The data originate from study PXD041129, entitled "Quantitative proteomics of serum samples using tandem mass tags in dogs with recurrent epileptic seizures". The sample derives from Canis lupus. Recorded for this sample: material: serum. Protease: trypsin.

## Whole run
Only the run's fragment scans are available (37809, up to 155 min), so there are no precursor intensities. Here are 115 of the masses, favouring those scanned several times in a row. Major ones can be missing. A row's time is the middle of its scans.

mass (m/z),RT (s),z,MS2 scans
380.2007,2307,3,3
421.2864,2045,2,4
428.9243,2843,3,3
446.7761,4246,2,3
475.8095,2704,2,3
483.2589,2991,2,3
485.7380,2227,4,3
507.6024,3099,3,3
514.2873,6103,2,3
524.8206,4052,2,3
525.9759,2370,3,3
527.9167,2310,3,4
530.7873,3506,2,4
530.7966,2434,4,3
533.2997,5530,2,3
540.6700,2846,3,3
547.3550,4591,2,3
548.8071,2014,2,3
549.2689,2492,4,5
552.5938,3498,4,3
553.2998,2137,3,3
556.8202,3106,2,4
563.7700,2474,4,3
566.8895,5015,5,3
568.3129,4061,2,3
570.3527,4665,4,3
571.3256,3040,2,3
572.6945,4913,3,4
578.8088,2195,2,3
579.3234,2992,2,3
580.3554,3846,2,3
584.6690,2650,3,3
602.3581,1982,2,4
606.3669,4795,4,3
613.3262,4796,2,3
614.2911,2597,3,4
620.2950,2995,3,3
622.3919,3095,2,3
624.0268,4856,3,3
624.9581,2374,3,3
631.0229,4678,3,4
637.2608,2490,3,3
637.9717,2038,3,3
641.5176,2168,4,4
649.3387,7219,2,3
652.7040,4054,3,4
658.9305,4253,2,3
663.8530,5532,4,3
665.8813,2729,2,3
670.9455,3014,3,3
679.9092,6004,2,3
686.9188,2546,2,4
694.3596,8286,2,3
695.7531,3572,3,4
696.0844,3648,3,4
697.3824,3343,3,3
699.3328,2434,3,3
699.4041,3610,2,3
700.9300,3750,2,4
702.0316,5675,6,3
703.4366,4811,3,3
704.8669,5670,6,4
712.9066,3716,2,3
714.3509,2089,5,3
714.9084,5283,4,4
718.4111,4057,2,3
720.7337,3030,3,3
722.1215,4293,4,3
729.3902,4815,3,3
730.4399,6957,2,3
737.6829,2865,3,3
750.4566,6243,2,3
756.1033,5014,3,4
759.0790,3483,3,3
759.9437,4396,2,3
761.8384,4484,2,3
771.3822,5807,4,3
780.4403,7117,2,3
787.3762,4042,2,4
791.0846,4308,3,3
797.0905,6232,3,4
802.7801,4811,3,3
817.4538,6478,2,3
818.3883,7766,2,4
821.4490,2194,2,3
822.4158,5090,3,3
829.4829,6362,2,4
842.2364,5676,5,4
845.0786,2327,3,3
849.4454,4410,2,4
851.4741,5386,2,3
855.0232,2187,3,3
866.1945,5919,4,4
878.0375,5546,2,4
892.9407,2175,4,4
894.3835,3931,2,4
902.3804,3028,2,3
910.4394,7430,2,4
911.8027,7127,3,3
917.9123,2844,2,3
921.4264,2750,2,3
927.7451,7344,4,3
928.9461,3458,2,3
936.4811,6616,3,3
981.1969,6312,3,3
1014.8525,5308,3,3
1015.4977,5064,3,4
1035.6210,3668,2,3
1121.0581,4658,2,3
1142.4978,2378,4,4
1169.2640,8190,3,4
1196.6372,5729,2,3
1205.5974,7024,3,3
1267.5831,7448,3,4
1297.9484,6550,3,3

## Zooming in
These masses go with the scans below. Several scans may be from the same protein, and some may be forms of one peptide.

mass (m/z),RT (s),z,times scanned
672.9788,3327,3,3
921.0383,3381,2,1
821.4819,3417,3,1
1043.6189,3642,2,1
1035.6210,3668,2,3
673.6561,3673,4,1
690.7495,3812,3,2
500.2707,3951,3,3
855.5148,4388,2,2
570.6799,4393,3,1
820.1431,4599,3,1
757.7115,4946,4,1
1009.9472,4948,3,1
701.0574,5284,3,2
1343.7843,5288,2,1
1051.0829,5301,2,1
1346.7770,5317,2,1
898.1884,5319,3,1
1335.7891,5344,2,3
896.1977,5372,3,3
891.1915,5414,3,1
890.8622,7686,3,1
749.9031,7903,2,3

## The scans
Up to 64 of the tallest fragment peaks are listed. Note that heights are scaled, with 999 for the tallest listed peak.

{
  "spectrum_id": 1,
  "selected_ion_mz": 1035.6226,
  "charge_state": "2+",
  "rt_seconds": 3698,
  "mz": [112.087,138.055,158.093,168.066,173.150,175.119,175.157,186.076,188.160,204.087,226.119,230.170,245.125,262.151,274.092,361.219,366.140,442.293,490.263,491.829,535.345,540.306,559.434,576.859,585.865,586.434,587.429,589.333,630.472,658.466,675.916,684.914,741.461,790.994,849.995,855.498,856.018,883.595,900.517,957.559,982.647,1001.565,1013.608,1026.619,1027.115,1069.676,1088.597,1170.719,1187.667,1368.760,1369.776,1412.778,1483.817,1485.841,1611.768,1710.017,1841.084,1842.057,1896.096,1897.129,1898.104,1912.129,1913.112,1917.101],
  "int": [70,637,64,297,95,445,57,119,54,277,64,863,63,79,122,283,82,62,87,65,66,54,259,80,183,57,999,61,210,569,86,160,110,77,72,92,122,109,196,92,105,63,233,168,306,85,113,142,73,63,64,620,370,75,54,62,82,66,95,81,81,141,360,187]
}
Proposed sequence: [+229.1629]-K[+229.1629]APQVSTPTLVEVSR
ID confidence: very strong
From: Albumin (ALB, P49822)
Ion assignments: 587.43 is b1 | 230.17 is intact tag | 1412.78 is y13 | 658.47 is b2 | 175.12 is y1 | 1483.82 is y14 | 1027.12 is precursor-NH3++ | 361.22 is y3 | 559.43 is a1 | 630.47 is a2 | 900.52 is y8 | 585.87 is b7++ | 1026.62 is precursor-H2O++ | 684.91 is b9++ | 1170.72 is b7 | 1088.60 is y10 | 741.46 is b10++ | 982.65 is b5 | 490.26 is y4 | 675.92 is b9-H2O++ | 1069.68 is b6 | 576.86 is b7-H2O++ | 262.15 is y2 | 790.99 is b11++ | 1187.67 is y11 | 112.09 is R-NH3 immonium | 226.12 is internal PQ | 158.09 is y1-NH3 | 245.13 is y2-NH3 | 1001.57 is y9 | 1710.02 is b12 | 589.33 is y5 | 540.31 is internal PTLVE

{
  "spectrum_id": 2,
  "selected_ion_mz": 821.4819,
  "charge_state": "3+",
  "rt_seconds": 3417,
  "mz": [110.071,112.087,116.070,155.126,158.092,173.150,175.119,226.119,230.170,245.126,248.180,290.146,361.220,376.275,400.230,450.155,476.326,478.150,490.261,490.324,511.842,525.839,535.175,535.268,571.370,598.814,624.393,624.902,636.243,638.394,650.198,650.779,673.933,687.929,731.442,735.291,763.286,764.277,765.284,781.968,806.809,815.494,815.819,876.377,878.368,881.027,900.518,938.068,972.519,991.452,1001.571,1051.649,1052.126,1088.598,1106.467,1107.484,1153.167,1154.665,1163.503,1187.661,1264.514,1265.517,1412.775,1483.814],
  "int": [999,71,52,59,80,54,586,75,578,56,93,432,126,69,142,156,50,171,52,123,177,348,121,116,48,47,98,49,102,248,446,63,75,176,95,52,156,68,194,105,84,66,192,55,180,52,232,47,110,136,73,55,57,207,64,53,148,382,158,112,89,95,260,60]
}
Relative to scan 1, the neutral mass is about 392.19 Da heavier. Recurring here: scan 1's y3, y4, y8, y9, y10, y11, y13 and y14. Moved by the same mass, divided by the ion's charge: scan 1's b7++ to 781.97 (b10++ here), b9++ to 881.03 (b12++ here).
Proposed sequence: YTK[+229.1629]K[+229.1629]APQVSTPTLVEVSR
ID confidence: very strong
From: Albumin (ALB, P49822)
Ion assignments: 175.12 is y1 | 230.17 is intact tag | 525.84 is b5++ | 1412.78 is y13 | 638.39 is b7++ | 900.52 is y8 | 1088.60 is y10 | 815.82 is precursor-NH3+++ | 687.93 is b8++ | 361.22 is y3 | 490.32 is b4++ | 1187.66 is y11 | 781.97 is b10++ | 731.44 is b9++ | 158.09 is y1-NH3 | 1001.57 is y9 | 112.09 is R-NH3 immonium | 1483.81 is y14 | 245.13 is y2-NH3 | 490.26 is y4 | 881.03 is b12++

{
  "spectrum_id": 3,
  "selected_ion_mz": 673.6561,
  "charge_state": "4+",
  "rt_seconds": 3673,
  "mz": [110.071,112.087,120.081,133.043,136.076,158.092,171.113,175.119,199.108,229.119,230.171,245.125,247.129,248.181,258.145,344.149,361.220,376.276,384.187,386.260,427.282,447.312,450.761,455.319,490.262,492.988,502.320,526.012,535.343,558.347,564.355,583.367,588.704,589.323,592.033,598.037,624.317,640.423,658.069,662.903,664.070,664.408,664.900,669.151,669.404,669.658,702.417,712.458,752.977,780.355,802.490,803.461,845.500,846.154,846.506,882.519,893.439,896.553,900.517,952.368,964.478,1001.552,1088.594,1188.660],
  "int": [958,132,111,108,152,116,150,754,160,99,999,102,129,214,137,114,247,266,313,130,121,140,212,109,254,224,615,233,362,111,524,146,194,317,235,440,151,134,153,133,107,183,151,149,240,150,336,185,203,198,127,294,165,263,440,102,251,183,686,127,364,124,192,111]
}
Against scan 2, this peptide measures about 229.17 Da heavier. The peaks in common include that scan's y1, y3, y4, y8 and y10. Moved by the same mass, divided by the ion's charge: that scan's b5++ to 640.42, b7++ to 752.98, b10++ to 896.55.
Proposed sequence: [+229.1629]-YTK[+229.1629]K[+229.1629]APQVSTPTLVEVSR
ID confidence: very strong
From: Albumin (ALB, P49822)
Ion assignments: 230.17 is intact tag | 175.12 is y1 | 900.52 is y8 | 502.32 is b7+++ | 564.36 is b9+++ | 598.04 is b10+++ | 535.34 is b8+++ | 702.42 is y6 | 803.46 is y7 | 490.26 is y4 | 361.22 is y3 | 669.40 is precursor-NH3++++ | 450.76 is y8++ | 752.98 is b7++ | 1088.59 is y10 | 896.55 is b10++ | 664.41 is b12+++ iso1 | 199.11 is internal TP | 136.08 is Y immonium | 669.66 is precursor-NH3++++ iso1 | 171.11 is internal TP-CO | 669.15 is precursor-H2O++++ | 640.42 is b5++ | 112.09 is R-NH3 immonium | 427.28 is b5+++ | 158.09 is y1-NH3 | 664.07 is b12+++ | 245.13 is y2-NH3 | 229.12 is internal VE

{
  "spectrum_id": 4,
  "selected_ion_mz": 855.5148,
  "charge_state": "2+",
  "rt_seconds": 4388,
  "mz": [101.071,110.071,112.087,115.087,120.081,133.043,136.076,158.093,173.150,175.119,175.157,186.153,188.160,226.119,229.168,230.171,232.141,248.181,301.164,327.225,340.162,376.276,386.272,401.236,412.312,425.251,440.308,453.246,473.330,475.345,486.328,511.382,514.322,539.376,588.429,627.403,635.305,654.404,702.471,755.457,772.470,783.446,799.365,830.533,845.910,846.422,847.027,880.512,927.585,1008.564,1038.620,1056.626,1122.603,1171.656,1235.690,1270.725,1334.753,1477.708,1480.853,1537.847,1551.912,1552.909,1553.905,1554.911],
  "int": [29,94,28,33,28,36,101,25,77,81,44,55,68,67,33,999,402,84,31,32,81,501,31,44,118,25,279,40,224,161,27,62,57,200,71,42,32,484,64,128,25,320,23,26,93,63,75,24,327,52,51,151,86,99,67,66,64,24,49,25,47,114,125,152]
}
Proposed sequence: [+229.1629]-PLVDEPQNLVK[+229.1629]
ID confidence: very strong
From: Albumin (ALB, P49822)
Ion assignments: 230.17 is intact tag | 376.28 is y1 | 654.40 is b4 | 927.59 is y6 | 783.45 is b5 | 440.31 is b2 | 539.38 is b3 | 475.35 is y2 | 1056.63 is y7 | 755.46 is a5 | 412.31 is a2 | 1171.66 is y8 | 1122.60 is b8 | 340.16 is internal PQN | 588.43 is y3 | 226.12 is internal PQ | 1235.69 is b9 | 1270.73 is y9 | 1334.75 is b10 | 702.47 is y4 | 511.38 is a3 | 1008.56 is b7 | 1038.62 is y7-H2O | 453.25 is internal PQNL | 327.23 is b1 | 101.07 is Q immonium | 830.53 is y5

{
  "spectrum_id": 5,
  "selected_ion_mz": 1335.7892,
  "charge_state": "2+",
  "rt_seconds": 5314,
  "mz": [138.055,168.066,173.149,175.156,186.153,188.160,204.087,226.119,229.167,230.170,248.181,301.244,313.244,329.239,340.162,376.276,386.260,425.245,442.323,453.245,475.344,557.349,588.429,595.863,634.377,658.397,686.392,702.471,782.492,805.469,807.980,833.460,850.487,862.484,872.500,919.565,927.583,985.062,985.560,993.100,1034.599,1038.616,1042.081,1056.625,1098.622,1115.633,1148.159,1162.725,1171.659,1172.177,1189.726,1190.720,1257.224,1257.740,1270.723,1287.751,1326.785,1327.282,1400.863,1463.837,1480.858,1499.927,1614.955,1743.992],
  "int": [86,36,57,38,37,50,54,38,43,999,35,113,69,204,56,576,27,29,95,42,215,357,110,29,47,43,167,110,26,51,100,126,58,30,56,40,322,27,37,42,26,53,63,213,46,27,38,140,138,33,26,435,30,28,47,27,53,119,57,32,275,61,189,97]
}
Against scan 4, this peptide measures about 960.55 Da heavier. The peaks in common include scan 4's y1, y2, y3, y4, y6, y7, y8 and y9. Moved by the same mass: scan 4's b2 to 1400.86 (b8 here), b3 to 1499.93 (b9 here), b4 to 1614.96 (b10 here), b5 to 1743.99 (b11 here).
Proposed sequence: [+229.1629]-VLDEFK[+229.1629]PLVDEPQNLVK[+229.1629]
ID confidence: very strong
From: Albumin (ALB, P49822)
Ion assignments: 230.17 is intact tag | 376.28 is y1 | 1190.72 is b6 | 557.35 is b3 | 927.58 is y6 | 1480.86 is y11 | 475.34 is y2 | 1056.63 is y7 | 329.24 is b1 | 1614.96 is b10 | 686.39 is b4 | 1162.73 is a6 | 1171.66 is y8 | 833.46 is b5 | 1327.28 is precursor-NH3++ | 301.24 is a1 | 588.43 is y3 | 702.47 is y4 | 807.98 is b10++ | 1743.99 is b11 | 442.32 is b2 | 1042.08 is b14++ | 1499.93 is b9 | 1400.86 is b8 | 340.16 is internal PQN | 872.50 is b11++ | 1038.62 is y7-H2O | 1326.79 is precursor-H2O++ | 805.47 is a5 | 634.38 is internal EFK[+229.1629] | 1270.72 is y9 | 1098.62 is b15++ | 658.40 is a4 | 993.10 is y13++ | 453.25 is internal PQNL | 919.57 is y12++ | 226.12 is internal PQ | 1148.16 is b16++ | 985.56 is b13++ iso1 | 1463.84 is y11-NH3 | 985.06 is b13++

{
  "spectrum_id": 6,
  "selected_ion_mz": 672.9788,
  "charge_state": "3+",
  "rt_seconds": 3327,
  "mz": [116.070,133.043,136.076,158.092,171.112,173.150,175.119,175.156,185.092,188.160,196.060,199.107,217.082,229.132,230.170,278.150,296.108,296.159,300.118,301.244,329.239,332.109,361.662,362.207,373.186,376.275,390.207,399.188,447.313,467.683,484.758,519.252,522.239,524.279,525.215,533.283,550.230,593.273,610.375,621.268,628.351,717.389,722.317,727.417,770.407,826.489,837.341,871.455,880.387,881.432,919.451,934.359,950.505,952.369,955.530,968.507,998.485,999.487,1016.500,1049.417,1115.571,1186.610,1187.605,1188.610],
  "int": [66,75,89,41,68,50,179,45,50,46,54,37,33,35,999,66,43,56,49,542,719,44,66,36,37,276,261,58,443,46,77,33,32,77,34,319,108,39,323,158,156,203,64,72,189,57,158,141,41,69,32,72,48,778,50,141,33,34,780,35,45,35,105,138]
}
Proposed sequence: [+229.1629]-C[+57.0215]C[+57.0215]ATDDPPTC[+57.0215]YAK[+229.1629]
ID confidence: very strong
From: Albumin (ALB, P49822)
Ion assignments: 230.17 is intact tag | 952.37 is b6 | 447.31 is y2 | 610.38 is y3 | 533.28 is y7++ | 376.28 is y1 | 770.41 is y4 | 837.34 is b5 | 621.27 is b3 | 871.46 is y5 | 968.51 is y6 | 550.23 is b2 | 136.08 is Y immonium | 524.28 is y7-H2O++ | 484.76 is y6++ | 133.04 is C(cam) immonium | 934.36 is b6-H2O | 171.11 is internal PT-CO | 278.15 is internal PPT-H2O | 722.32 is b4 | 296.16 is internal PPT | 950.51 is y6-H2O | 332.11 is internal TDD | 593.27 is a3 | 199.11 is internal PT | 362.21 is a1 | 1049.42 is b7 | 217.08 is internal TD | 522.24 is a2
Probable second peptide in the scan: [+229.1629]-VPSDVVEGSAR/2 at m/z 672.87, with 175.12 is y1 | 390.21 is y4 | 519.25 is y5 | 628.35 is b4 | 717.39 is y7 | 727.42 is b5 | 826.49 is b6 | 919.45 is y9 | 955.53 is b7 | 1016.50 is y10

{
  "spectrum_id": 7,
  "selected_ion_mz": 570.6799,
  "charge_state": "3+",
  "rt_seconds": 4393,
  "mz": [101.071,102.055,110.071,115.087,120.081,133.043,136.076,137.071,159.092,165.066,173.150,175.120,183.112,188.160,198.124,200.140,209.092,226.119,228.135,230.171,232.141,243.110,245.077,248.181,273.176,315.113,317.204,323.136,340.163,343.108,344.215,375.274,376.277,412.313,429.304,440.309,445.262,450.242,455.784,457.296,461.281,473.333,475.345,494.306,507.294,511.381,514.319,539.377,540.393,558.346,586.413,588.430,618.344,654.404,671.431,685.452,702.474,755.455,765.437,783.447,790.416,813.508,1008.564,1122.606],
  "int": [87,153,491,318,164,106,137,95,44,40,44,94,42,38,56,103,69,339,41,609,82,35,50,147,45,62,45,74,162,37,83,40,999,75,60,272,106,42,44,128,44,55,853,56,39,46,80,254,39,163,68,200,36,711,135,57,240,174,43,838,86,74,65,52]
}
The same neutral mass as scan 4, at another charge and at about the same time. The peaks in common include scan 4's b4, b5, b7, b8, y1, y2, y3 and y4.
Proposed sequence: [+229.1629]-PLVDEPQNLVK[+229.1629]
ID confidence: very strong
From: Albumin (ALB, P49822)
Ion assignments: 376.28 is y1 | 475.35 is y2 | 783.45 is b5 | 654.40 is b4 | 230.17 is intact tag | 226.12 is internal PQ | 440.31 is b2 | 539.38 is b3 | 702.47 is y4 | 588.43 is y3 | 755.46 is a5 | 340.16 is internal PQN | 102.06 is E immonium | 200.14 is internal NL-CO | 101.07 is Q immonium | 412.31 is a2 | 813.51 is y5-NH3 | 1008.56 is b7 | 685.45 is y4-NH3 | 198.12 is internal PQ-CO | 1122.61 is b8 | 245.08 is internal DE | 511.38 is a3 | 455.78 is y6-NH3++ | 765.44 is b5-H2O | 228.14 is internal NL | 243.11 is internal QN

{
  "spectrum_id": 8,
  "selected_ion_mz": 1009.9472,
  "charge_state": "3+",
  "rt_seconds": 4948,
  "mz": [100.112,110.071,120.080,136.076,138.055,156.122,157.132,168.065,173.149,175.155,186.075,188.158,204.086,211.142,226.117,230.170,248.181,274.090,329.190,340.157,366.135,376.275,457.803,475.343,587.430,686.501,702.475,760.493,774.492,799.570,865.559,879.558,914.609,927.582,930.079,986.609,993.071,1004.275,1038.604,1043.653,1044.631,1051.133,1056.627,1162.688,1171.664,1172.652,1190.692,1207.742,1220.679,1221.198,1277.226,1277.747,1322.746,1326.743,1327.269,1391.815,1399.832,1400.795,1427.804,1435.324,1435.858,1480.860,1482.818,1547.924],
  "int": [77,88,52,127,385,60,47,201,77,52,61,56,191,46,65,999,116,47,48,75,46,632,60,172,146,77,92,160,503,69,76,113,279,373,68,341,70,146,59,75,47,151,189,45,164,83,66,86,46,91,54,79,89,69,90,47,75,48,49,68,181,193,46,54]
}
Compared with scan 5, the neutral mass is about 357.26 Da heavier. Recurring here: scan 5's y1, y2, y4, y6, y7, y8 and y11. Shifted by that mass, divided by the ion's charge: scan 5's b1 to 686.50 (b2 here), b2 to 799.57 (b3 here), b3 to 914.61 (b4 here), b4 to 1043.65 (b5 here), b10++ to 986.61 (b11++ here).
Proposed sequence: [+229.1629]-K[+229.1629]VLDEFK[+229.1629]PLVDEPQNLVK[+229.1629]
ID confidence: very strong
From: Albumin (ALB, P49822)
Ion assignments: 230.17 is intact tag | 376.28 is y1 | 774.49 is b7++ | 927.58 is y6 | 986.61 is b11++ | 914.61 is b4 | 1480.86 is y11 | 1056.63 is y7 | 475.34 is y2 | 1171.66 is y8 | 1051.13 is b12++ | 587.43 is b1 | 1004.28 is precursor-NH3+++ | 879.56 is b9++ | 702.48 is y4 | 1221.20 is y17++ | 686.50 is b2 | 1043.65 is b5 | 799.57 is b3 | 226.12 is internal PQ | 457.80 is b4++ | 1038.60 is y7-H2O | 120.08 is F immonium | 211.14 is internal PL | 1162.69 is y16-H2O++

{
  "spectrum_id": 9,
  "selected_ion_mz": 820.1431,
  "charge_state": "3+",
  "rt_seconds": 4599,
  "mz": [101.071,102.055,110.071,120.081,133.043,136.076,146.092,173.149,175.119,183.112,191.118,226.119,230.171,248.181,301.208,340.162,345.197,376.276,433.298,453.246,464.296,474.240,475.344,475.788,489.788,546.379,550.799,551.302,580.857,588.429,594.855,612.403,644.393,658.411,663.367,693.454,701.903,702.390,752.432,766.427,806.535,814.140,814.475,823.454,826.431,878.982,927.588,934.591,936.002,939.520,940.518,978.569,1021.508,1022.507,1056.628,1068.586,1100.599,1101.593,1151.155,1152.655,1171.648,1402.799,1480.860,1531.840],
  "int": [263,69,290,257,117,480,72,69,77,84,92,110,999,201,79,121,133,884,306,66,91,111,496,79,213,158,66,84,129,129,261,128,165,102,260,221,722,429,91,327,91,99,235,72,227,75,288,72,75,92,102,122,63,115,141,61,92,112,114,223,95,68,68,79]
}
Compared with scan 5, this peptide measures about 212.16 Da lighter. Recurring here: scan 5's y1, y2, y3, y6, y7, y8 and y11. Shifted by that mass, divided by the ion's charge: that scan's b3 to 345.20 (b1 here), b4 to 474.24 (b2 here), b6 to 978.57 (b4 here), b10 to 1402.80 (b8 here), b10++ to 701.90 (b8++ here).
Proposed sequence: [+229.1629]-DEFK[+229.1629]PLVDEPQNLVK[+229.1629]
ID confidence: very strong
From: Albumin (ALB, P49822)
Ion assignments: 230.17 is intact tag | 376.28 is y1 | 701.90 is b8++ | 475.34 is y2 | 766.43 is b9++ | 927.59 is y6 | 101.07 is Q immonium | 594.86 is b6++ | 120.08 is F immonium | 814.48 is precursor-NH3+++ | 489.79 is b4++ | 644.39 is b7++ | 1056.63 is y7 | 345.20 is b1 | 588.43 is y3 | 978.57 is b4 | 340.16 is internal PQN | 474.24 is b2 | 226.12 is internal PQ | 814.14 is precursor-H2O+++ | 1171.65 is y8 | 464.30 is y6++ | 1531.84 is b9 | 936.00 is b12++ | 878.98 is b11++ | 102.06 is E immonium | 1480.86 is y11 | 1402.80 is b8 | 453.25 is internal PQNL

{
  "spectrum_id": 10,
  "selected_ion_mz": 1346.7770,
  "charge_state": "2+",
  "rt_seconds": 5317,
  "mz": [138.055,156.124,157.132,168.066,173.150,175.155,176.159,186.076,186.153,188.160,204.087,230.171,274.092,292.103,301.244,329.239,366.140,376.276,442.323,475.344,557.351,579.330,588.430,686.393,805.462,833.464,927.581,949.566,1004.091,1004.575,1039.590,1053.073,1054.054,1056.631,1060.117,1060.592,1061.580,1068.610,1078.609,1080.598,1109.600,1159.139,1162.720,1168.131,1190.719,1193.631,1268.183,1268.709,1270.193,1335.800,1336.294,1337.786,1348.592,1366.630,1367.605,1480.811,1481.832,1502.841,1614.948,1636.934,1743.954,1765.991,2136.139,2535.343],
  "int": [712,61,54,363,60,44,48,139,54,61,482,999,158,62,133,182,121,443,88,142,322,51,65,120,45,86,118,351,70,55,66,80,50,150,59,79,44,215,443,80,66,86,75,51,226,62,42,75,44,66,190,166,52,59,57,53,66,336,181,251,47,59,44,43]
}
Relative to scan 5, the neutral mass is about 21.98 Da heavier. Shared peaks include that scan's b4, b5, b6, b10, y1, y2, y3 and y6. Moved by the same mass, divided by the ion's charge: that scan's b11 to 1765.99, b14++ to 1053.07, b15++ to 1109.60, b16++ to 1159.14, y7 to 1078.61.
Proposed sequence: [+229.1629]-VLDEFK[+229.1629]PLVDEPQNLVK[+229.1629] with a sodium ion in place of a proton (+21.982 Da); the site is not settled
ID confidence: strong
From: Albumin (ALB, P49822)
Ion assignments: 230.17 is intact tag | 376.28 is y1 | 1078.61 is y7 | 1502.84 is y11 | 557.35 is b3 | 1190.72 is b6 | 1068.61 is y14++ | 329.24 is b1 | 1614.95 is b10 | 1337.79 is precursor-H2O++ | 475.34 is y2 | 301.24 is a1 | 686.39 is b4 | 927.58 is y6 | 442.32 is b2 | 833.46 is b5 | 1159.14 is b16++ | 1053.07 is b14++ | 1060.59 is y7-H2O | 1162.72 is a6 | 1004.09 is y13++ | 1109.60 is b15++ | 588.43 is y3 | 1193.63 is y8 | 1765.99 is b11 | 805.46 is a5 | 1061.58 is y7-NH3

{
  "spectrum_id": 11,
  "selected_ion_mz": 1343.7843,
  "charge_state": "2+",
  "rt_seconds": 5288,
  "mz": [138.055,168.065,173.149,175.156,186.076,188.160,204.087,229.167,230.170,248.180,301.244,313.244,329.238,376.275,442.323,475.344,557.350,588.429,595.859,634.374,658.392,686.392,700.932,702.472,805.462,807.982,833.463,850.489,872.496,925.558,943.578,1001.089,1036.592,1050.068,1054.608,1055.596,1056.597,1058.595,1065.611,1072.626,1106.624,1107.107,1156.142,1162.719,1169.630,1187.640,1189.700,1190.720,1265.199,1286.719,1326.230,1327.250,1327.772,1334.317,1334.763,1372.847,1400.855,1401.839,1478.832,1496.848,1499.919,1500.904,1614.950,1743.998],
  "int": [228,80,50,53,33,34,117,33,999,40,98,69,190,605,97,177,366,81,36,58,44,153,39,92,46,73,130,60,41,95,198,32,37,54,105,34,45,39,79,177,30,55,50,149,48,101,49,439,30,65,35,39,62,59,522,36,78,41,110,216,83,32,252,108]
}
Against scan 5, this peptide measures about 15.99 Da heavier. Recurring here: that scan's b10, b10++, b11, b11++, y1, y2, y3 and y4. Shifted by that mass, divided by the ion's charge: scan 5's b14++ to 1050.07, b15++ to 1106.62, b16++ to 1156.14, y6 to 943.58, y7 to 1072.63.
Proposed sequence: [+229.1629]-VLDEFK[+229.1629]PLVDEP[+15.9949]QNLVK[+229.1629]
ID confidence: moderate
From: Albumin (ALB, P49822), if the peptide is right
Ion assignments: 230.17 is intact tag | 376.28 is y1 | 1334.76 is precursor-H2O++ | 1190.72 is b6 | 557.35 is b3 | 1614.95 is b10 | 1496.85 is y11 | 943.58 is y6 | 329.24 is b1 | 475.34 is y2 | 1072.63 is y7 | 686.39 is b4 | 1162.72 is a6 | 833.46 is b5 | 1478.83 is y11-H2O | 1744.00 is b11 | 1054.61 is y7-H2O | 1187.64 is y8 | 301.24 is a1 | 442.32 is b2 | 702.47 is y4 | 1499.92 is b9 | 588.43 is y3 | 1065.61 is y14++ | 1400.86 is b8 | 807.98 is b10++ | 1286.72 is y9 | 634.37 is internal EFK[+229.1629] | 1050.07 is b14++ | 1156.14 is b16++ | 1169.63 is y8-H2O | 805.46 is a5 | 1056.60 is y14-H2O++ | 872.50 is b11++ | 700.93 is b8++ | 1055.60 is y7-NH3 | 1001.09 is y13++ | 1106.62 is b15++

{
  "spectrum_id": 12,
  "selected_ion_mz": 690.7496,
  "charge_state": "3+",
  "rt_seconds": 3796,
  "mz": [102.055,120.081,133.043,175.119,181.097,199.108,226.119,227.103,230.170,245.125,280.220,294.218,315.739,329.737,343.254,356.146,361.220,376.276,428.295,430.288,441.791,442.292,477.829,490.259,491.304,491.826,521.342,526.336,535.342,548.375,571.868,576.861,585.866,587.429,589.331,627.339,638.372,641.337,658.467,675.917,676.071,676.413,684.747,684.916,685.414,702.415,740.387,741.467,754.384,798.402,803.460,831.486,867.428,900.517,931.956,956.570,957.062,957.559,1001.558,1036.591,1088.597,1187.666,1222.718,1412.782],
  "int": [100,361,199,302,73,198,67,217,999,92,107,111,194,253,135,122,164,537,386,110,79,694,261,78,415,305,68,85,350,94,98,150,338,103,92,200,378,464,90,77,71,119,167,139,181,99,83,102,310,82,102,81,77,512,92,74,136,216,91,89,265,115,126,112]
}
Same neutral mass as scan 1, in a different charge state, but 2 min later. The peaks in common include scan 1's y3, y4, y5, y8, y9, y10, y11 and y13.
Proposed sequence: [+229.1629]-K[+229.1629]APQVSTPTLVEVSR
ID confidence: very strong
From: Albumin (ALB, P49822)
Ion assignments: 230.17 is intact tag | 442.29 is b4++ | 900.52 is y8 | 535.34 is b6++ | 585.87 is b7++ | 491.83 is b5++ | 175.12 is y1 | 1088.60 is y10 | 329.74 is b2++ | 199.11 is internal TP | 685.41 is b9++ iso1 | 684.75 is precursor-H2O+++ | 361.22 is y3 | 576.86 is b7-H2O++ | 684.92 is b9++ | 676.41 is b9-H2O++ iso1 | 1187.67 is y11 | 1412.78 is y13 | 294.22 is b1++ | 587.43 is b1 | 803.46 is y7 | 102.06 is E immonium | 702.42 is y6 | 245.13 is y2-NH3 | 589.33 is y5 | 1001.56 is y9 | 658.47 is b2 | 526.34 is b6-H2O++ | 490.26 is y4 | 675.92 is b9-H2O++ | 181.10 is internal TP-H2O | 226.12 is internal PQ

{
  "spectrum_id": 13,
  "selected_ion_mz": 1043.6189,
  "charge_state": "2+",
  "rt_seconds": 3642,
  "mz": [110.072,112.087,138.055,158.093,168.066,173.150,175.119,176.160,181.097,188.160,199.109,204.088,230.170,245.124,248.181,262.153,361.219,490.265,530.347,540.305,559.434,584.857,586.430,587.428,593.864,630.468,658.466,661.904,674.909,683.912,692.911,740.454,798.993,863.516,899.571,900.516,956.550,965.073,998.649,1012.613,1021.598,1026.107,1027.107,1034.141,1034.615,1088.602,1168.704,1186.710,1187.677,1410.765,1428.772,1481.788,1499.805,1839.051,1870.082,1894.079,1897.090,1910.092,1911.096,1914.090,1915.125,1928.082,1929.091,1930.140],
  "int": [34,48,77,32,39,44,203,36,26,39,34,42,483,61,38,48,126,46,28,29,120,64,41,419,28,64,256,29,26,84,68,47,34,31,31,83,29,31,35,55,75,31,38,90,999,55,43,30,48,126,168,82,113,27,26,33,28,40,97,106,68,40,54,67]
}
Against scan 1, the neutral mass is about 15.99 Da heavier. Shared peaks include that scan's b2, y1, y2, y3, y4, y8, y10 and y11. Moved by the same mass, divided by the ion's charge: scan 1's b5 to 998.65, b7 to 1186.71, b7++ to 593.86, b9++ to 692.91, b11++ to 798.99.
Proposed sequence: [+229.1629]-K[+229.1629]AP[+15.9949]QVSTPTLVEVSR
ID confidence: moderate
From: Albumin (ALB, P49822), if the peptide is right
Ion assignments: 1034.62 is precursor-H2O++ | 230.17 is intact tag | 587.43 is b1 | 658.47 is b2 | 175.12 is y1 | 1428.77 is y13 | 361.22 is y3 | 1410.77 is y13-H2O | 559.43 is a1 | 1499.81 is y14 | 683.91 is b9-H2O++ | 900.52 is y8 | 1481.79 is y14-H2O | 692.91 is b9++ | 630.47 is a2 | 584.86 is b7-H2O++ | 245.12 is y2-NH3 | 1088.60 is y10 | 1187.68 is y11 | 112.09 is R-NH3 immonium | 262.15 is y2 | 740.45 is b10-H2O++ | 490.27 is y4 | 1168.70 is b7-H2O | 998.65 is b5 | 798.99 is b11++ | 199.11 is internal TP | 1894.08 is b14-H2O | 158.09 is y1-NH3 | 863.52 is b12++ | 899.57 is b4 | 1186.71 is b7 | 956.55 is b14++ | 540.31 is internal PTLVE | 593.86 is b7++ | 181.10 is internal TP-H2O

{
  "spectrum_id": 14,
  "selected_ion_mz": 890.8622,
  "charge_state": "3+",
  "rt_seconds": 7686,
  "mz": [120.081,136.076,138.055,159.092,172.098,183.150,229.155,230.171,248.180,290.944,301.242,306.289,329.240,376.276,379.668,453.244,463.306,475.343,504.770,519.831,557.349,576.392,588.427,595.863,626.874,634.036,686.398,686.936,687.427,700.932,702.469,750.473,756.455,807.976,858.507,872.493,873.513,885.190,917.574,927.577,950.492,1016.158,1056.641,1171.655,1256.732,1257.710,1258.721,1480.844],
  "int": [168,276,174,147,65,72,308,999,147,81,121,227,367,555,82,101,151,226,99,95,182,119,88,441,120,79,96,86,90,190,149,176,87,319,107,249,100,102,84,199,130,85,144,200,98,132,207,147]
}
Same neutral mass as scan 5, in a different charge state, but 40 min later. The peaks in common include scan 5's y1, y2, y3, y4, y6, y7, y8 and y11.
Proposed sequence: [+229.1629]-VLDEFK[+229.1629]PLVDEPQNLVK[+229.1629]
ID confidence: very strong
From: Albumin (ALB, P49822)
Ion assignments: 230.17 is intact tag | 376.28 is y1 | 595.86 is b6++ | 329.24 is b1 | 807.98 is b10++ | 872.49 is b11++ | 475.34 is y2 | 1171.66 is y8 | 927.58 is y6 | 700.93 is b8++ | 557.35 is b3 | 750.47 is b9++ | 120.08 is F immonium | 702.47 is y4 | 1480.84 is y11 | 1056.64 is y7 | 301.24 is a1 | 885.19 is precursor-NH3+++ | 453.24 is internal PQNL | 686.40 is b4 | 588.43 is y3

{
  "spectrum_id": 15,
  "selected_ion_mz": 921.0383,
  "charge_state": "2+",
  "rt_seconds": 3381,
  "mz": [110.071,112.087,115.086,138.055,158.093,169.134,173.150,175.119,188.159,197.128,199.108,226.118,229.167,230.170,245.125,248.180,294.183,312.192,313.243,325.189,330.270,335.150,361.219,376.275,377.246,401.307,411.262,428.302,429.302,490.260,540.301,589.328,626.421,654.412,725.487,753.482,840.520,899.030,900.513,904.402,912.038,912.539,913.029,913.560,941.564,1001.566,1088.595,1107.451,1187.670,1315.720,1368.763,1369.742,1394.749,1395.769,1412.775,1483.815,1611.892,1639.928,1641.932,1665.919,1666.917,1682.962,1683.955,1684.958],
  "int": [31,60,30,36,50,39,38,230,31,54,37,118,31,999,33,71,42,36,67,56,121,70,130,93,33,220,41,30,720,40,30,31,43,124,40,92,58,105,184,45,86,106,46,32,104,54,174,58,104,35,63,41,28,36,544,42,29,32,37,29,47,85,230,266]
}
Against scan 12, the neutral mass is about 229.16 Da lighter. Recurring here: scan 12's y3, y4, y5, y8, y9, y10, y11 and y13. Moved by the same mass: scan 12's b2 to 429.30.
Proposed sequence: K[+229.1629]APQVSTPTLVEVSR
ID confidence: moderate
Other candidates: [+229.1629]-KAPQVSTPTLVEVSR (very weak)
These differ only in where the modification sits.
From: Albumin (ALB, P49822)
Ion assignments under the best match: 230.17 is intact tag | 429.30 is b2 | 1412.78 is y13 | 175.12 is y1 | 401.31 is a2 | 900.51 is y8 | 1088.60 is y10 | 361.22 is y3 | 654.41 is b4 | 330.27 is a1 | 226.12 is internal PQ | 912.54 is precursor-H2O++ iso1 | 1187.67 is y11 | 941.56 is b7 | 753.48 is b5 | 912.04 is precursor-H2O++ | 112.09 is R-NH3 immonium | 840.52 is b6 | 325.19 is internal PQV | 1001.57 is y9 | 158.09 is y1-NH3 | 626.42 is a4 | 294.18 is internal PTL-H2O | 1483.82 is y14 | 411.26 is internal PTLV | 490.26 is y4 | 725.49 is a5 | 199.11 is internal TP | 312.19 is internal PTL | 1315.72 is y12 | 245.13 is y2-NH3 | 589.33 is y5 | 540.30 is internal PTLVE | 1394.75 is y13-H2O

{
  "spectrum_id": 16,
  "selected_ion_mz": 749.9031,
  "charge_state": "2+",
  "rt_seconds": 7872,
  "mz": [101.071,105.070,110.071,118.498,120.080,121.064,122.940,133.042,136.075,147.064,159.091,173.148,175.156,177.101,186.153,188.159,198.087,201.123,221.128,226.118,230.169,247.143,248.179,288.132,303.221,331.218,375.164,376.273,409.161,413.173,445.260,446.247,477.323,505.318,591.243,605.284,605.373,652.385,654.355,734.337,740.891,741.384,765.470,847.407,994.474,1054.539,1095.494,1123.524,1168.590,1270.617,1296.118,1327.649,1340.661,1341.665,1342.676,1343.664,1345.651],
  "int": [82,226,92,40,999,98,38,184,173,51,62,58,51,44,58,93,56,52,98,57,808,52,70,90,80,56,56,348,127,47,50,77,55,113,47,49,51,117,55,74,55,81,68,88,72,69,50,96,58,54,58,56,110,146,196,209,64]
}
Proposed sequence: [+229.1629]-TNC[+57.0215]ELFEK[+229.1629]
ID confidence: very strong
From: Albumin (ALB, P49822)
Ion assignments: 120.08 is F immonium | 230.17 is intact tag | 376.27 is y1 | 133.04 is C(cam) immonium | 652.39 is y3 | 505.32 is y2 | 1123.52 is b7 | 847.41 is b5 | 741.38 is precursor-NH3++ | 303.22 is a1 | 734.34 is b4 | 994.47 is b6 | 1054.54 is y6 | 765.47 is y4 | 1168.59 is y7 | 331.22 is b1 | 740.89 is precursor-H2O++ | 445.26 is b2 | 605.28 is b3

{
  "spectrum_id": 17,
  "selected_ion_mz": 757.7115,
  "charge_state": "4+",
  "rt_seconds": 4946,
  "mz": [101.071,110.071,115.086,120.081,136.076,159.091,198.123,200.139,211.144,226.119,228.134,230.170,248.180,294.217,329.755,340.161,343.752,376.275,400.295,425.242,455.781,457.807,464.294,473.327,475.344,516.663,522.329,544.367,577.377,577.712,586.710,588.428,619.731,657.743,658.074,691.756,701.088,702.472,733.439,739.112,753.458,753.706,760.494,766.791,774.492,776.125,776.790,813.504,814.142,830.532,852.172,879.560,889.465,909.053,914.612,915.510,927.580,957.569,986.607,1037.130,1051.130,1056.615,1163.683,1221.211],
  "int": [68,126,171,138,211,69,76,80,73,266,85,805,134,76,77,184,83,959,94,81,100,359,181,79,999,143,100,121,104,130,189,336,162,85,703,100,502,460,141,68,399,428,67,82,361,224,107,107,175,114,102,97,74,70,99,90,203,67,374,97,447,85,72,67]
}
The same neutral mass as scan 8, at another charge and at about the same time. Recurring here: scan 8's b11++, b12++, y1, y2, y4, y6, y7 and y17++.
Proposed sequence: [+229.1629]-K[+229.1629]VLDEFK[+229.1629]PLVDEPQNLVK[+229.1629]
ID confidence: very strong
From: Albumin (ALB, P49822)
Ion assignments: 475.34 is y2 | 376.28 is y1 | 230.17 is intact tag | 658.07 is b11+++ | 701.09 is b12+++ | 702.47 is y4 | 1051.13 is b12++ | 753.71 is precursor-NH3++++ iso1 | 753.46 is precursor-NH3++++ | 986.61 is b11++ | 774.49 is b7++ | 457.81 is b4++ | 588.43 is y3 | 226.12 is internal PQ | 776.13 is b14+++ | 927.58 is y6 | 586.71 is b9+++ | 340.16 is internal PQN | 464.29 is y6++ | 814.14 is b15+++ | 619.73 is b10+++ | 516.66 is b7+++ | 733.44 is b13+++ | 120.08 is F immonium | 830.53 is y5 | 813.50 is y5-NH3 | 455.78 is y6-NH3++ | 522.33 is b5++ | 914.61 is b4 | 879.56 is b9++ | 400.30 is b3++ | 1056.62 is y7 | 228.13 is internal NL | 343.75 is b2++ | 425.24 is internal PLVD | 200.14 is internal NL-CO | 198.12 is internal PQ-CO | 294.22 is b1++ | 211.14 is internal PL | 1163.68 is b14++ | 101.07 is Q immonium | 1221.21 is y17++

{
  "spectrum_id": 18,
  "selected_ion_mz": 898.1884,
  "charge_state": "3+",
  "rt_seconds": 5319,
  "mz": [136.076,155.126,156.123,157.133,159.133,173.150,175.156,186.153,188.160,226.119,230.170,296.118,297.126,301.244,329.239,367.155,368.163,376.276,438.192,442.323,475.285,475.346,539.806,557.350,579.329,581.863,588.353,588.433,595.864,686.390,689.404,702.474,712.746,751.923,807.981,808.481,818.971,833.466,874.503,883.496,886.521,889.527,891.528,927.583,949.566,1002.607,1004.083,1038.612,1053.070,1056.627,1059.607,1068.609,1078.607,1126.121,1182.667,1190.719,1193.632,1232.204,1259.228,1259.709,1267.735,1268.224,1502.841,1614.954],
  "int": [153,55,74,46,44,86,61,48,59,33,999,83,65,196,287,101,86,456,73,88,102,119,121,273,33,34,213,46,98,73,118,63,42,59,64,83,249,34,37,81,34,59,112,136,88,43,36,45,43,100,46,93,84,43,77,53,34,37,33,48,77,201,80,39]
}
The same neutral mass as scan 10, at another charge and at about the same time. Recurring here: scan 10's y2, y3, y6, y7, y8, y11, y13++ and y14++.
Proposed sequence: [+229.1629]-VLDEFK[+229.1629]PLVDEPQNLVK[+229.1629], carrying a sodium ion in place of a proton (+21.982 Da) at an undetermined site
ID confidence: strong
From: Albumin (ALB, P49822)
Ion assignments: 230.17 is intact tag | 376.28 is y1 | 329.24 is b1 | 557.35 is b3 | 301.24 is a1 | 927.58 is y6 | 539.81 is y7++ | 475.35 is y2 | 595.86 is b6++ | 1068.61 is y14++ | 442.32 is b2 | 1078.61 is y7 | 808.48 is b10++ iso1 | 883.50 is b11++ | 1502.84 is y11 | 1182.67 is y16++ | 686.39 is b4 | 807.98 is b10++ | 702.47 is y4 | 751.92 is y11++ | 1190.72 is b6 | 1059.61 is y14-H2O++ | 588.43 is y3 | 1126.12 is y15++ | 1053.07 is b14++ | 712.75 is y14+++ | 1614.95 is b10 | 1004.08 is y13++ | 1193.63 is y8 | 833.47 is b5 | 226.12 is internal PQ

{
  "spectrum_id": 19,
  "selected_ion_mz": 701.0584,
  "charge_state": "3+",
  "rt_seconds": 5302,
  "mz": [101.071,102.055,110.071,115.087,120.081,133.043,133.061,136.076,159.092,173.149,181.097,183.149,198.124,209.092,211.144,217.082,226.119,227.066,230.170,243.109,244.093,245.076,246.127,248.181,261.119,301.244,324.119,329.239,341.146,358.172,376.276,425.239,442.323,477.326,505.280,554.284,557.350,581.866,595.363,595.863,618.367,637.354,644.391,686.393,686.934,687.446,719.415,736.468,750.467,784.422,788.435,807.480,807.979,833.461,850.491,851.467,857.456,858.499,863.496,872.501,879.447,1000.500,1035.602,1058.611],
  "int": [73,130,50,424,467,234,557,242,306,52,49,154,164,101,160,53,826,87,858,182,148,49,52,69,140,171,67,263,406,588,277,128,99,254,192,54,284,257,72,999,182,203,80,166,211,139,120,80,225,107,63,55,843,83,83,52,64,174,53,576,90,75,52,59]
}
Compared with scan 5, this peptide measures about 569.41 Da lighter. Recurring here: scan 5's b1, b2, b3, b4, b5, b10++ and b11++. Shifted by that mass: scan 5's y4 to 133.06 (y1 here), y6 to 358.17 (y3 here).
Proposed sequence: [+229.1629]-VLDEFK[+229.1629]PLVDEPQN
ID confidence: very strong
From: Albumin (ALB, P49822)
Ion assignments: 595.86 is b6++ | 230.17 is intact tag | 807.98 is b10++ | 226.12 is internal PQ | 358.17 is y3 | 872.50 is b11++ | 133.06 is y1 | 120.08 is F immonium | 341.15 is y3-NH3 | 557.35 is b3 | 329.24 is b1 | 750.47 is b9++ | 243.11 is y2-H2O | 301.24 is a1 | 686.39 is b4 | 198.12 is internal PQ-CO | 211.14 is internal PL | 183.15 is internal PL-CO | 244.09 is y2-NH3 | 261.12 is y2 | 102.06 is E immonium | 425.24 is internal PLVD | 442.32 is b2 | 227.07 is internal DE-H2O | 833.46 is b5 | 644.39 is b7++ | 101.07 is Q immonium | 554.28 is internal PLVDE | 863.50 is b11-H2O++ | 217.08 is internal DE-CO | 245.08 is internal DE

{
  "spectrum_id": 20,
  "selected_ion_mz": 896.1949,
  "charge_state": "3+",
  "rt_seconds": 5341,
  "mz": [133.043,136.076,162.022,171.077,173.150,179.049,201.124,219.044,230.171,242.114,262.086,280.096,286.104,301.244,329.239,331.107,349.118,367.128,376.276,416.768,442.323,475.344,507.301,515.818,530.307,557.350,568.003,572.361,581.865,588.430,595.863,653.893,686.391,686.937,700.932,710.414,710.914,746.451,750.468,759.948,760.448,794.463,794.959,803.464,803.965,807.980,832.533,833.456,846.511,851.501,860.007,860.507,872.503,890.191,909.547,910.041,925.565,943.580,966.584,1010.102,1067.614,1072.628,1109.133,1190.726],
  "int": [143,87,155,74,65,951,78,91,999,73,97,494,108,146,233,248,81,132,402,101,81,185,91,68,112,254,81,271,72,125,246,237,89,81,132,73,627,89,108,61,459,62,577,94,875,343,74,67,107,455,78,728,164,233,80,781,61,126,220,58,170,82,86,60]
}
Compared with scan 14, the neutral mass is about 16.00 Da heavier. The peaks in common include that scan's b6++, b8++, b9++, b10++, b11++, y1, y2 and y3. Moved by the same mass: scan 14's y6 to 943.58, y7 to 1072.63.
Proposed sequence: [+229.1629]-VLDEFK[+229.1629]PLVDEP[+15.9949]QNLVK[+229.1629]
ID confidence: moderate
From: Albumin (ALB, P49822), if the peptide is right
Ion assignments: 230.17 is intact tag | 376.28 is y1 | 807.98 is b10++ | 557.35 is b3 | 595.86 is b6++ | 329.24 is b1 | 890.19 is precursor-H2O+++ | 475.34 is y2 | 872.50 is b11++ | 301.24 is a1 | 700.93 is b8++ | 943.58 is y6 | 588.43 is y3 | 750.47 is b9++ | 686.39 is b4 | 1072.63 is y7 | 442.32 is b2 | 833.46 is b5 | 1190.73 is b6

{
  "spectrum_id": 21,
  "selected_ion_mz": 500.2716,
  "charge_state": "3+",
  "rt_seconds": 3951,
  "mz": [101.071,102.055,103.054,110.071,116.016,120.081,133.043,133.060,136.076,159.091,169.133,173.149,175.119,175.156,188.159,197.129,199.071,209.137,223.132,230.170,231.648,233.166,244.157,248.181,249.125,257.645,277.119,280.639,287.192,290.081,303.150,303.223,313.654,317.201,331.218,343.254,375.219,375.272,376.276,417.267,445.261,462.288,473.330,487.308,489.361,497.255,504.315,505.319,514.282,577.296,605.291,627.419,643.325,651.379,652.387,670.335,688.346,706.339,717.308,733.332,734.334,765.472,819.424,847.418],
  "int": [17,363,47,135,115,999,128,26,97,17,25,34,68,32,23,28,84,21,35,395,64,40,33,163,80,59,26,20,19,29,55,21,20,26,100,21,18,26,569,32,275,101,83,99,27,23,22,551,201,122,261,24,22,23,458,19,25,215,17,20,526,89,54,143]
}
The same neutral mass as scan 16, at another charge, but 65 min earlier. Shared peaks include scan 16's b2, b3, b4, b5, y1, y2, y3 and y4.
Proposed sequence: [+229.1629]-TNC[+57.0215]ELFEK[+229.1629]
ID confidence: very strong
From: Albumin (ALB, P49822)
Ion assignments: 120.08 is F immonium | 376.28 is y1 | 505.32 is y2 | 734.33 is b4 | 652.39 is y3 | 230.17 is intact tag | 102.06 is E immonium | 445.26 is b2 | 605.29 is b3 | 706.34 is a4 | 847.42 is b5 | 133.04 is C(cam) immonium | 577.30 is a3 | 331.22 is b1 | 487.31 is y2-H2O | 765.47 is y4 | 249.13 is internal FE-CO | 819.42 is a5 | 244.16 is y2-H2O++ | 417.27 is a2 | 290.08 is internal C[+57.0215]E | 277.12 is internal FE | 303.22 is a1 | 717.31 is b4-NH3

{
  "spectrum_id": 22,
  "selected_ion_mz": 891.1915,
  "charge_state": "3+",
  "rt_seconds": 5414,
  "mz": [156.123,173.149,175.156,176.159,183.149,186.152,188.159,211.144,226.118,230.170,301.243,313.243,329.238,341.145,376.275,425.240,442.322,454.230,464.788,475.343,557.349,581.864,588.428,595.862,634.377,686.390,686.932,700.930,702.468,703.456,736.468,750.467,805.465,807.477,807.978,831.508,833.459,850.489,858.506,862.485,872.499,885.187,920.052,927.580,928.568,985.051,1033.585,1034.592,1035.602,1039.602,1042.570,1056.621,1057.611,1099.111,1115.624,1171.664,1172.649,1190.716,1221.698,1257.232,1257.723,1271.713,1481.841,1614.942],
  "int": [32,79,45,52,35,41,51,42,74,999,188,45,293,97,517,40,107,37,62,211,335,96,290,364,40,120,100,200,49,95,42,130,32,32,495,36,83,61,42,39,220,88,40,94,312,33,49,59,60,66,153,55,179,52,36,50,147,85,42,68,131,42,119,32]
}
Relative to scan 14, the neutral mass is about 0.99 Da heavier. Recurring here: that scan's b6++, b8++, b9++, b10++, b11++, y1, y2 and y3. Shifted by that mass: scan 14's y4 to 703.46, y6 to 928.57, y7 to 1057.61, y11 to 1481.84.
Proposed sequence: [+229.1629]-VLDEFK[+229.1629]PLVDEPQN[+0.9840]LVK[+229.1629]
ID confidence: very strong
From: Albumin (ALB, P49822)
Ion assignments: 230.17 is intact tag | 376.28 is y1 | 807.98 is b10++ | 595.86 is b6++ | 557.35 is b3 | 928.57 is y6 | 329.24 is b1 | 588.43 is y3 | 872.50 is b11++ | 475.34 is y2 | 700.93 is b8++ | 301.24 is a1 | 1057.61 is y7 | 1042.57 is b14++ | 750.47 is b9++ | 686.39 is b4 | 1481.84 is y11 | 442.32 is b2 | 341.15 is internal PQN[+0.9840] | 703.46 is y4 | 885.19 is precursor-H2O+++ | 1190.72 is b6 | 833.46 is b5 | 226.12 is internal PQ | 1039.60 is y7-H2O | 464.79 is y6++ | 1099.11 is b15++ | 211.14 is internal PL | 1271.71 is y9 | 425.24 is internal PLVD | 920.05 is y12++ | 634.38 is internal EFK[+229.1629] | 454.23 is internal PQN[+0.9840]L | 831.51 is y5 | 1115.62 is y15++ | 183.15 is internal PL-CO | 985.05 is b13++ | 805.47 is a5 | 1614.94 is b10

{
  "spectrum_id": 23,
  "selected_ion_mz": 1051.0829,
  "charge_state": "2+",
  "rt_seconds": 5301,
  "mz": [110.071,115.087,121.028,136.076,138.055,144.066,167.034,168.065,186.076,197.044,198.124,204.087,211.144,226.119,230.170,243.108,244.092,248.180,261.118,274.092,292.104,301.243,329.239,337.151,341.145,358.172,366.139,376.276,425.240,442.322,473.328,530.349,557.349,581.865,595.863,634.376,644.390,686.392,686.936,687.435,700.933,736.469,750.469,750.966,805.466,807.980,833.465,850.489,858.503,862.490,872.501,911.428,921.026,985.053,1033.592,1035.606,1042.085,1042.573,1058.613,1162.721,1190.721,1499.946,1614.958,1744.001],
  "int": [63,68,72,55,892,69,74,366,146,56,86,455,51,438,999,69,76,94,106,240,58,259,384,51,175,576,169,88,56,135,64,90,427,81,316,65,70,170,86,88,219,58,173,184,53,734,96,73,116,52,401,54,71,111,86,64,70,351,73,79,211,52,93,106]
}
Same neutral mass as scan 19, at another charge and at about the same time. Recurring here: scan 19's b4, b5, b7++, b9++, b10++, b11++, y2 and y3.
Proposed sequence: [+229.1629]-VLDEFK[+229.1629]PLVDEPQN
ID confidence: very strong
From: Albumin (ALB, P49822)
Ion assignments: 230.17 is intact tag | 807.98 is b10++ | 358.17 is y3 | 226.12 is internal PQ | 557.35 is b3 | 872.50 is b11++ | 329.24 is b1 | 1042.57 is precursor-NH3++ | 301.24 is a1 | 700.93 is b8++ | 1190.72 is b6 | 750.97 is b9++ iso1 | 341.15 is y3-NH3 | 750.47 is b9++ | 686.39 is b4 | 442.32 is b2 | 985.05 is b13++ | 261.12 is y2 | 1744.00 is b11 | 833.47 is b5 | 1614.96 is b10 | 198.12 is internal PQ-CO | 1162.72 is a6 | 244.09 is y2-NH3 | 921.03 is b12++ | 644.39 is b7++ | 1042.09 is precursor-H2O++ | 243.11 is y2-H2O | 634.38 is internal EFK[+229.1629] | 425.24 is internal PLVD | 805.47 is a5 | 211.14 is internal PL

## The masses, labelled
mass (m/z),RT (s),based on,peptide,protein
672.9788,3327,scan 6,[+229.1629]-C[+57.0215]C[+57.0215]ATDDPPTC[+57.0215]YAK[+229.1629],ALB
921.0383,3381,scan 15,K[+229.1629]APQVSTPTLVEVSR (site uncertain),ALB
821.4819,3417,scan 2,YTK[+229.1629]K[+229.1629]APQVSTPTLVEVSR,ALB
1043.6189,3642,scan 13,[+229.1629]-K[+229.1629]AP[+15.9949]QVSTPTLVEVSR (uncertain),"ALB, if the peptide is right"
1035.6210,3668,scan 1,[+229.1629]-K[+229.1629]APQVSTPTLVEVSR,ALB
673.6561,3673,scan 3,[+229.1629]-YTK[+229.1629]K[+229.1629]APQVSTPTLVEVSR,ALB
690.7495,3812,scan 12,[+229.1629]-K[+229.1629]APQVSTPTLVEVSR,ALB
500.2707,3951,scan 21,[+229.1629]-TNC[+57.0215]ELFEK[+229.1629],ALB
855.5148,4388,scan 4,[+229.1629]-PLVDEPQNLVK[+229.1629],ALB
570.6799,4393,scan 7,[+229.1629]-PLVDEPQNLVK[+229.1629],ALB
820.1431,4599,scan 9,[+229.1629]-DEFK[+229.1629]PLVDEPQNLVK[+229.1629],ALB
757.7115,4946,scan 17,[+229.1629]-K[+229.1629]VLDEFK[+229.1629]PLVDEPQNLVK[+229.1629],ALB
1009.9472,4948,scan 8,[+229.1629]-K[+229.1629]VLDEFK[+229.1629]PLVDEPQNLVK[+229.1629],ALB
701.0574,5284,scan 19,[+229.1629]-VLDEFK[+229.1629]PLVDEPQN,ALB
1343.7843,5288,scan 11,[+229.1629]-VLDEFK[+229.1629]PLVDEP[+15.9949]QNLVK[+229.1629] (uncertain),"ALB, if the peptide is right"
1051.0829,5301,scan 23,[+229.1629]-VLDEFK[+229.1629]PLVDEPQN,ALB
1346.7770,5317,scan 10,"[+229.1629]-VLDEFK[+229.1629]PLVDEPQNLVK[+229.1629], carrying a sodium ion in place of a proton (+21.982 Da) at an undetermined site",ALB
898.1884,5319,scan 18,[+229.1629]-VLDEFK[+229.1629]PLVDEPQNLVK[+229.1629] with a sodium ion in place of a proton (+21.982 Da); the site is not settled,ALB
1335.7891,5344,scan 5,[+229.1629]-VLDEFK[+229.1629]PLVDEPQNLVK[+229.1629],ALB
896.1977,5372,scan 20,[+229.1629]-VLDEFK[+229.1629]PLVDEP[+15.9949]QNLVK[+229.1629] (uncertain),"ALB, if the peptide is right"
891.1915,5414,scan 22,[+229.1629]-VLDEFK[+229.1629]PLVDEPQN[+0.9840]LVK[+229.1629],ALB
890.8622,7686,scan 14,[+229.1629]-VLDEFK[+229.1629]PLVDEPQNLVK[+229.1629],ALB
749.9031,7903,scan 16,[+229.1629]-TNC[+57.0215]ELFEK[+229.1629],ALB

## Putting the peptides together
- Scans 1, 2, 3, 4, 5, 6, 7, 8, 9, 10, 12, 14, 15, 16, 17, 18, 19, 21, 22 and 23: 9 peptides of Albumin (ALB, P49822). These scans cover residues 384-421 and 435-452 of its 608 residues. Scans 11, 13 and 20 may belong here too.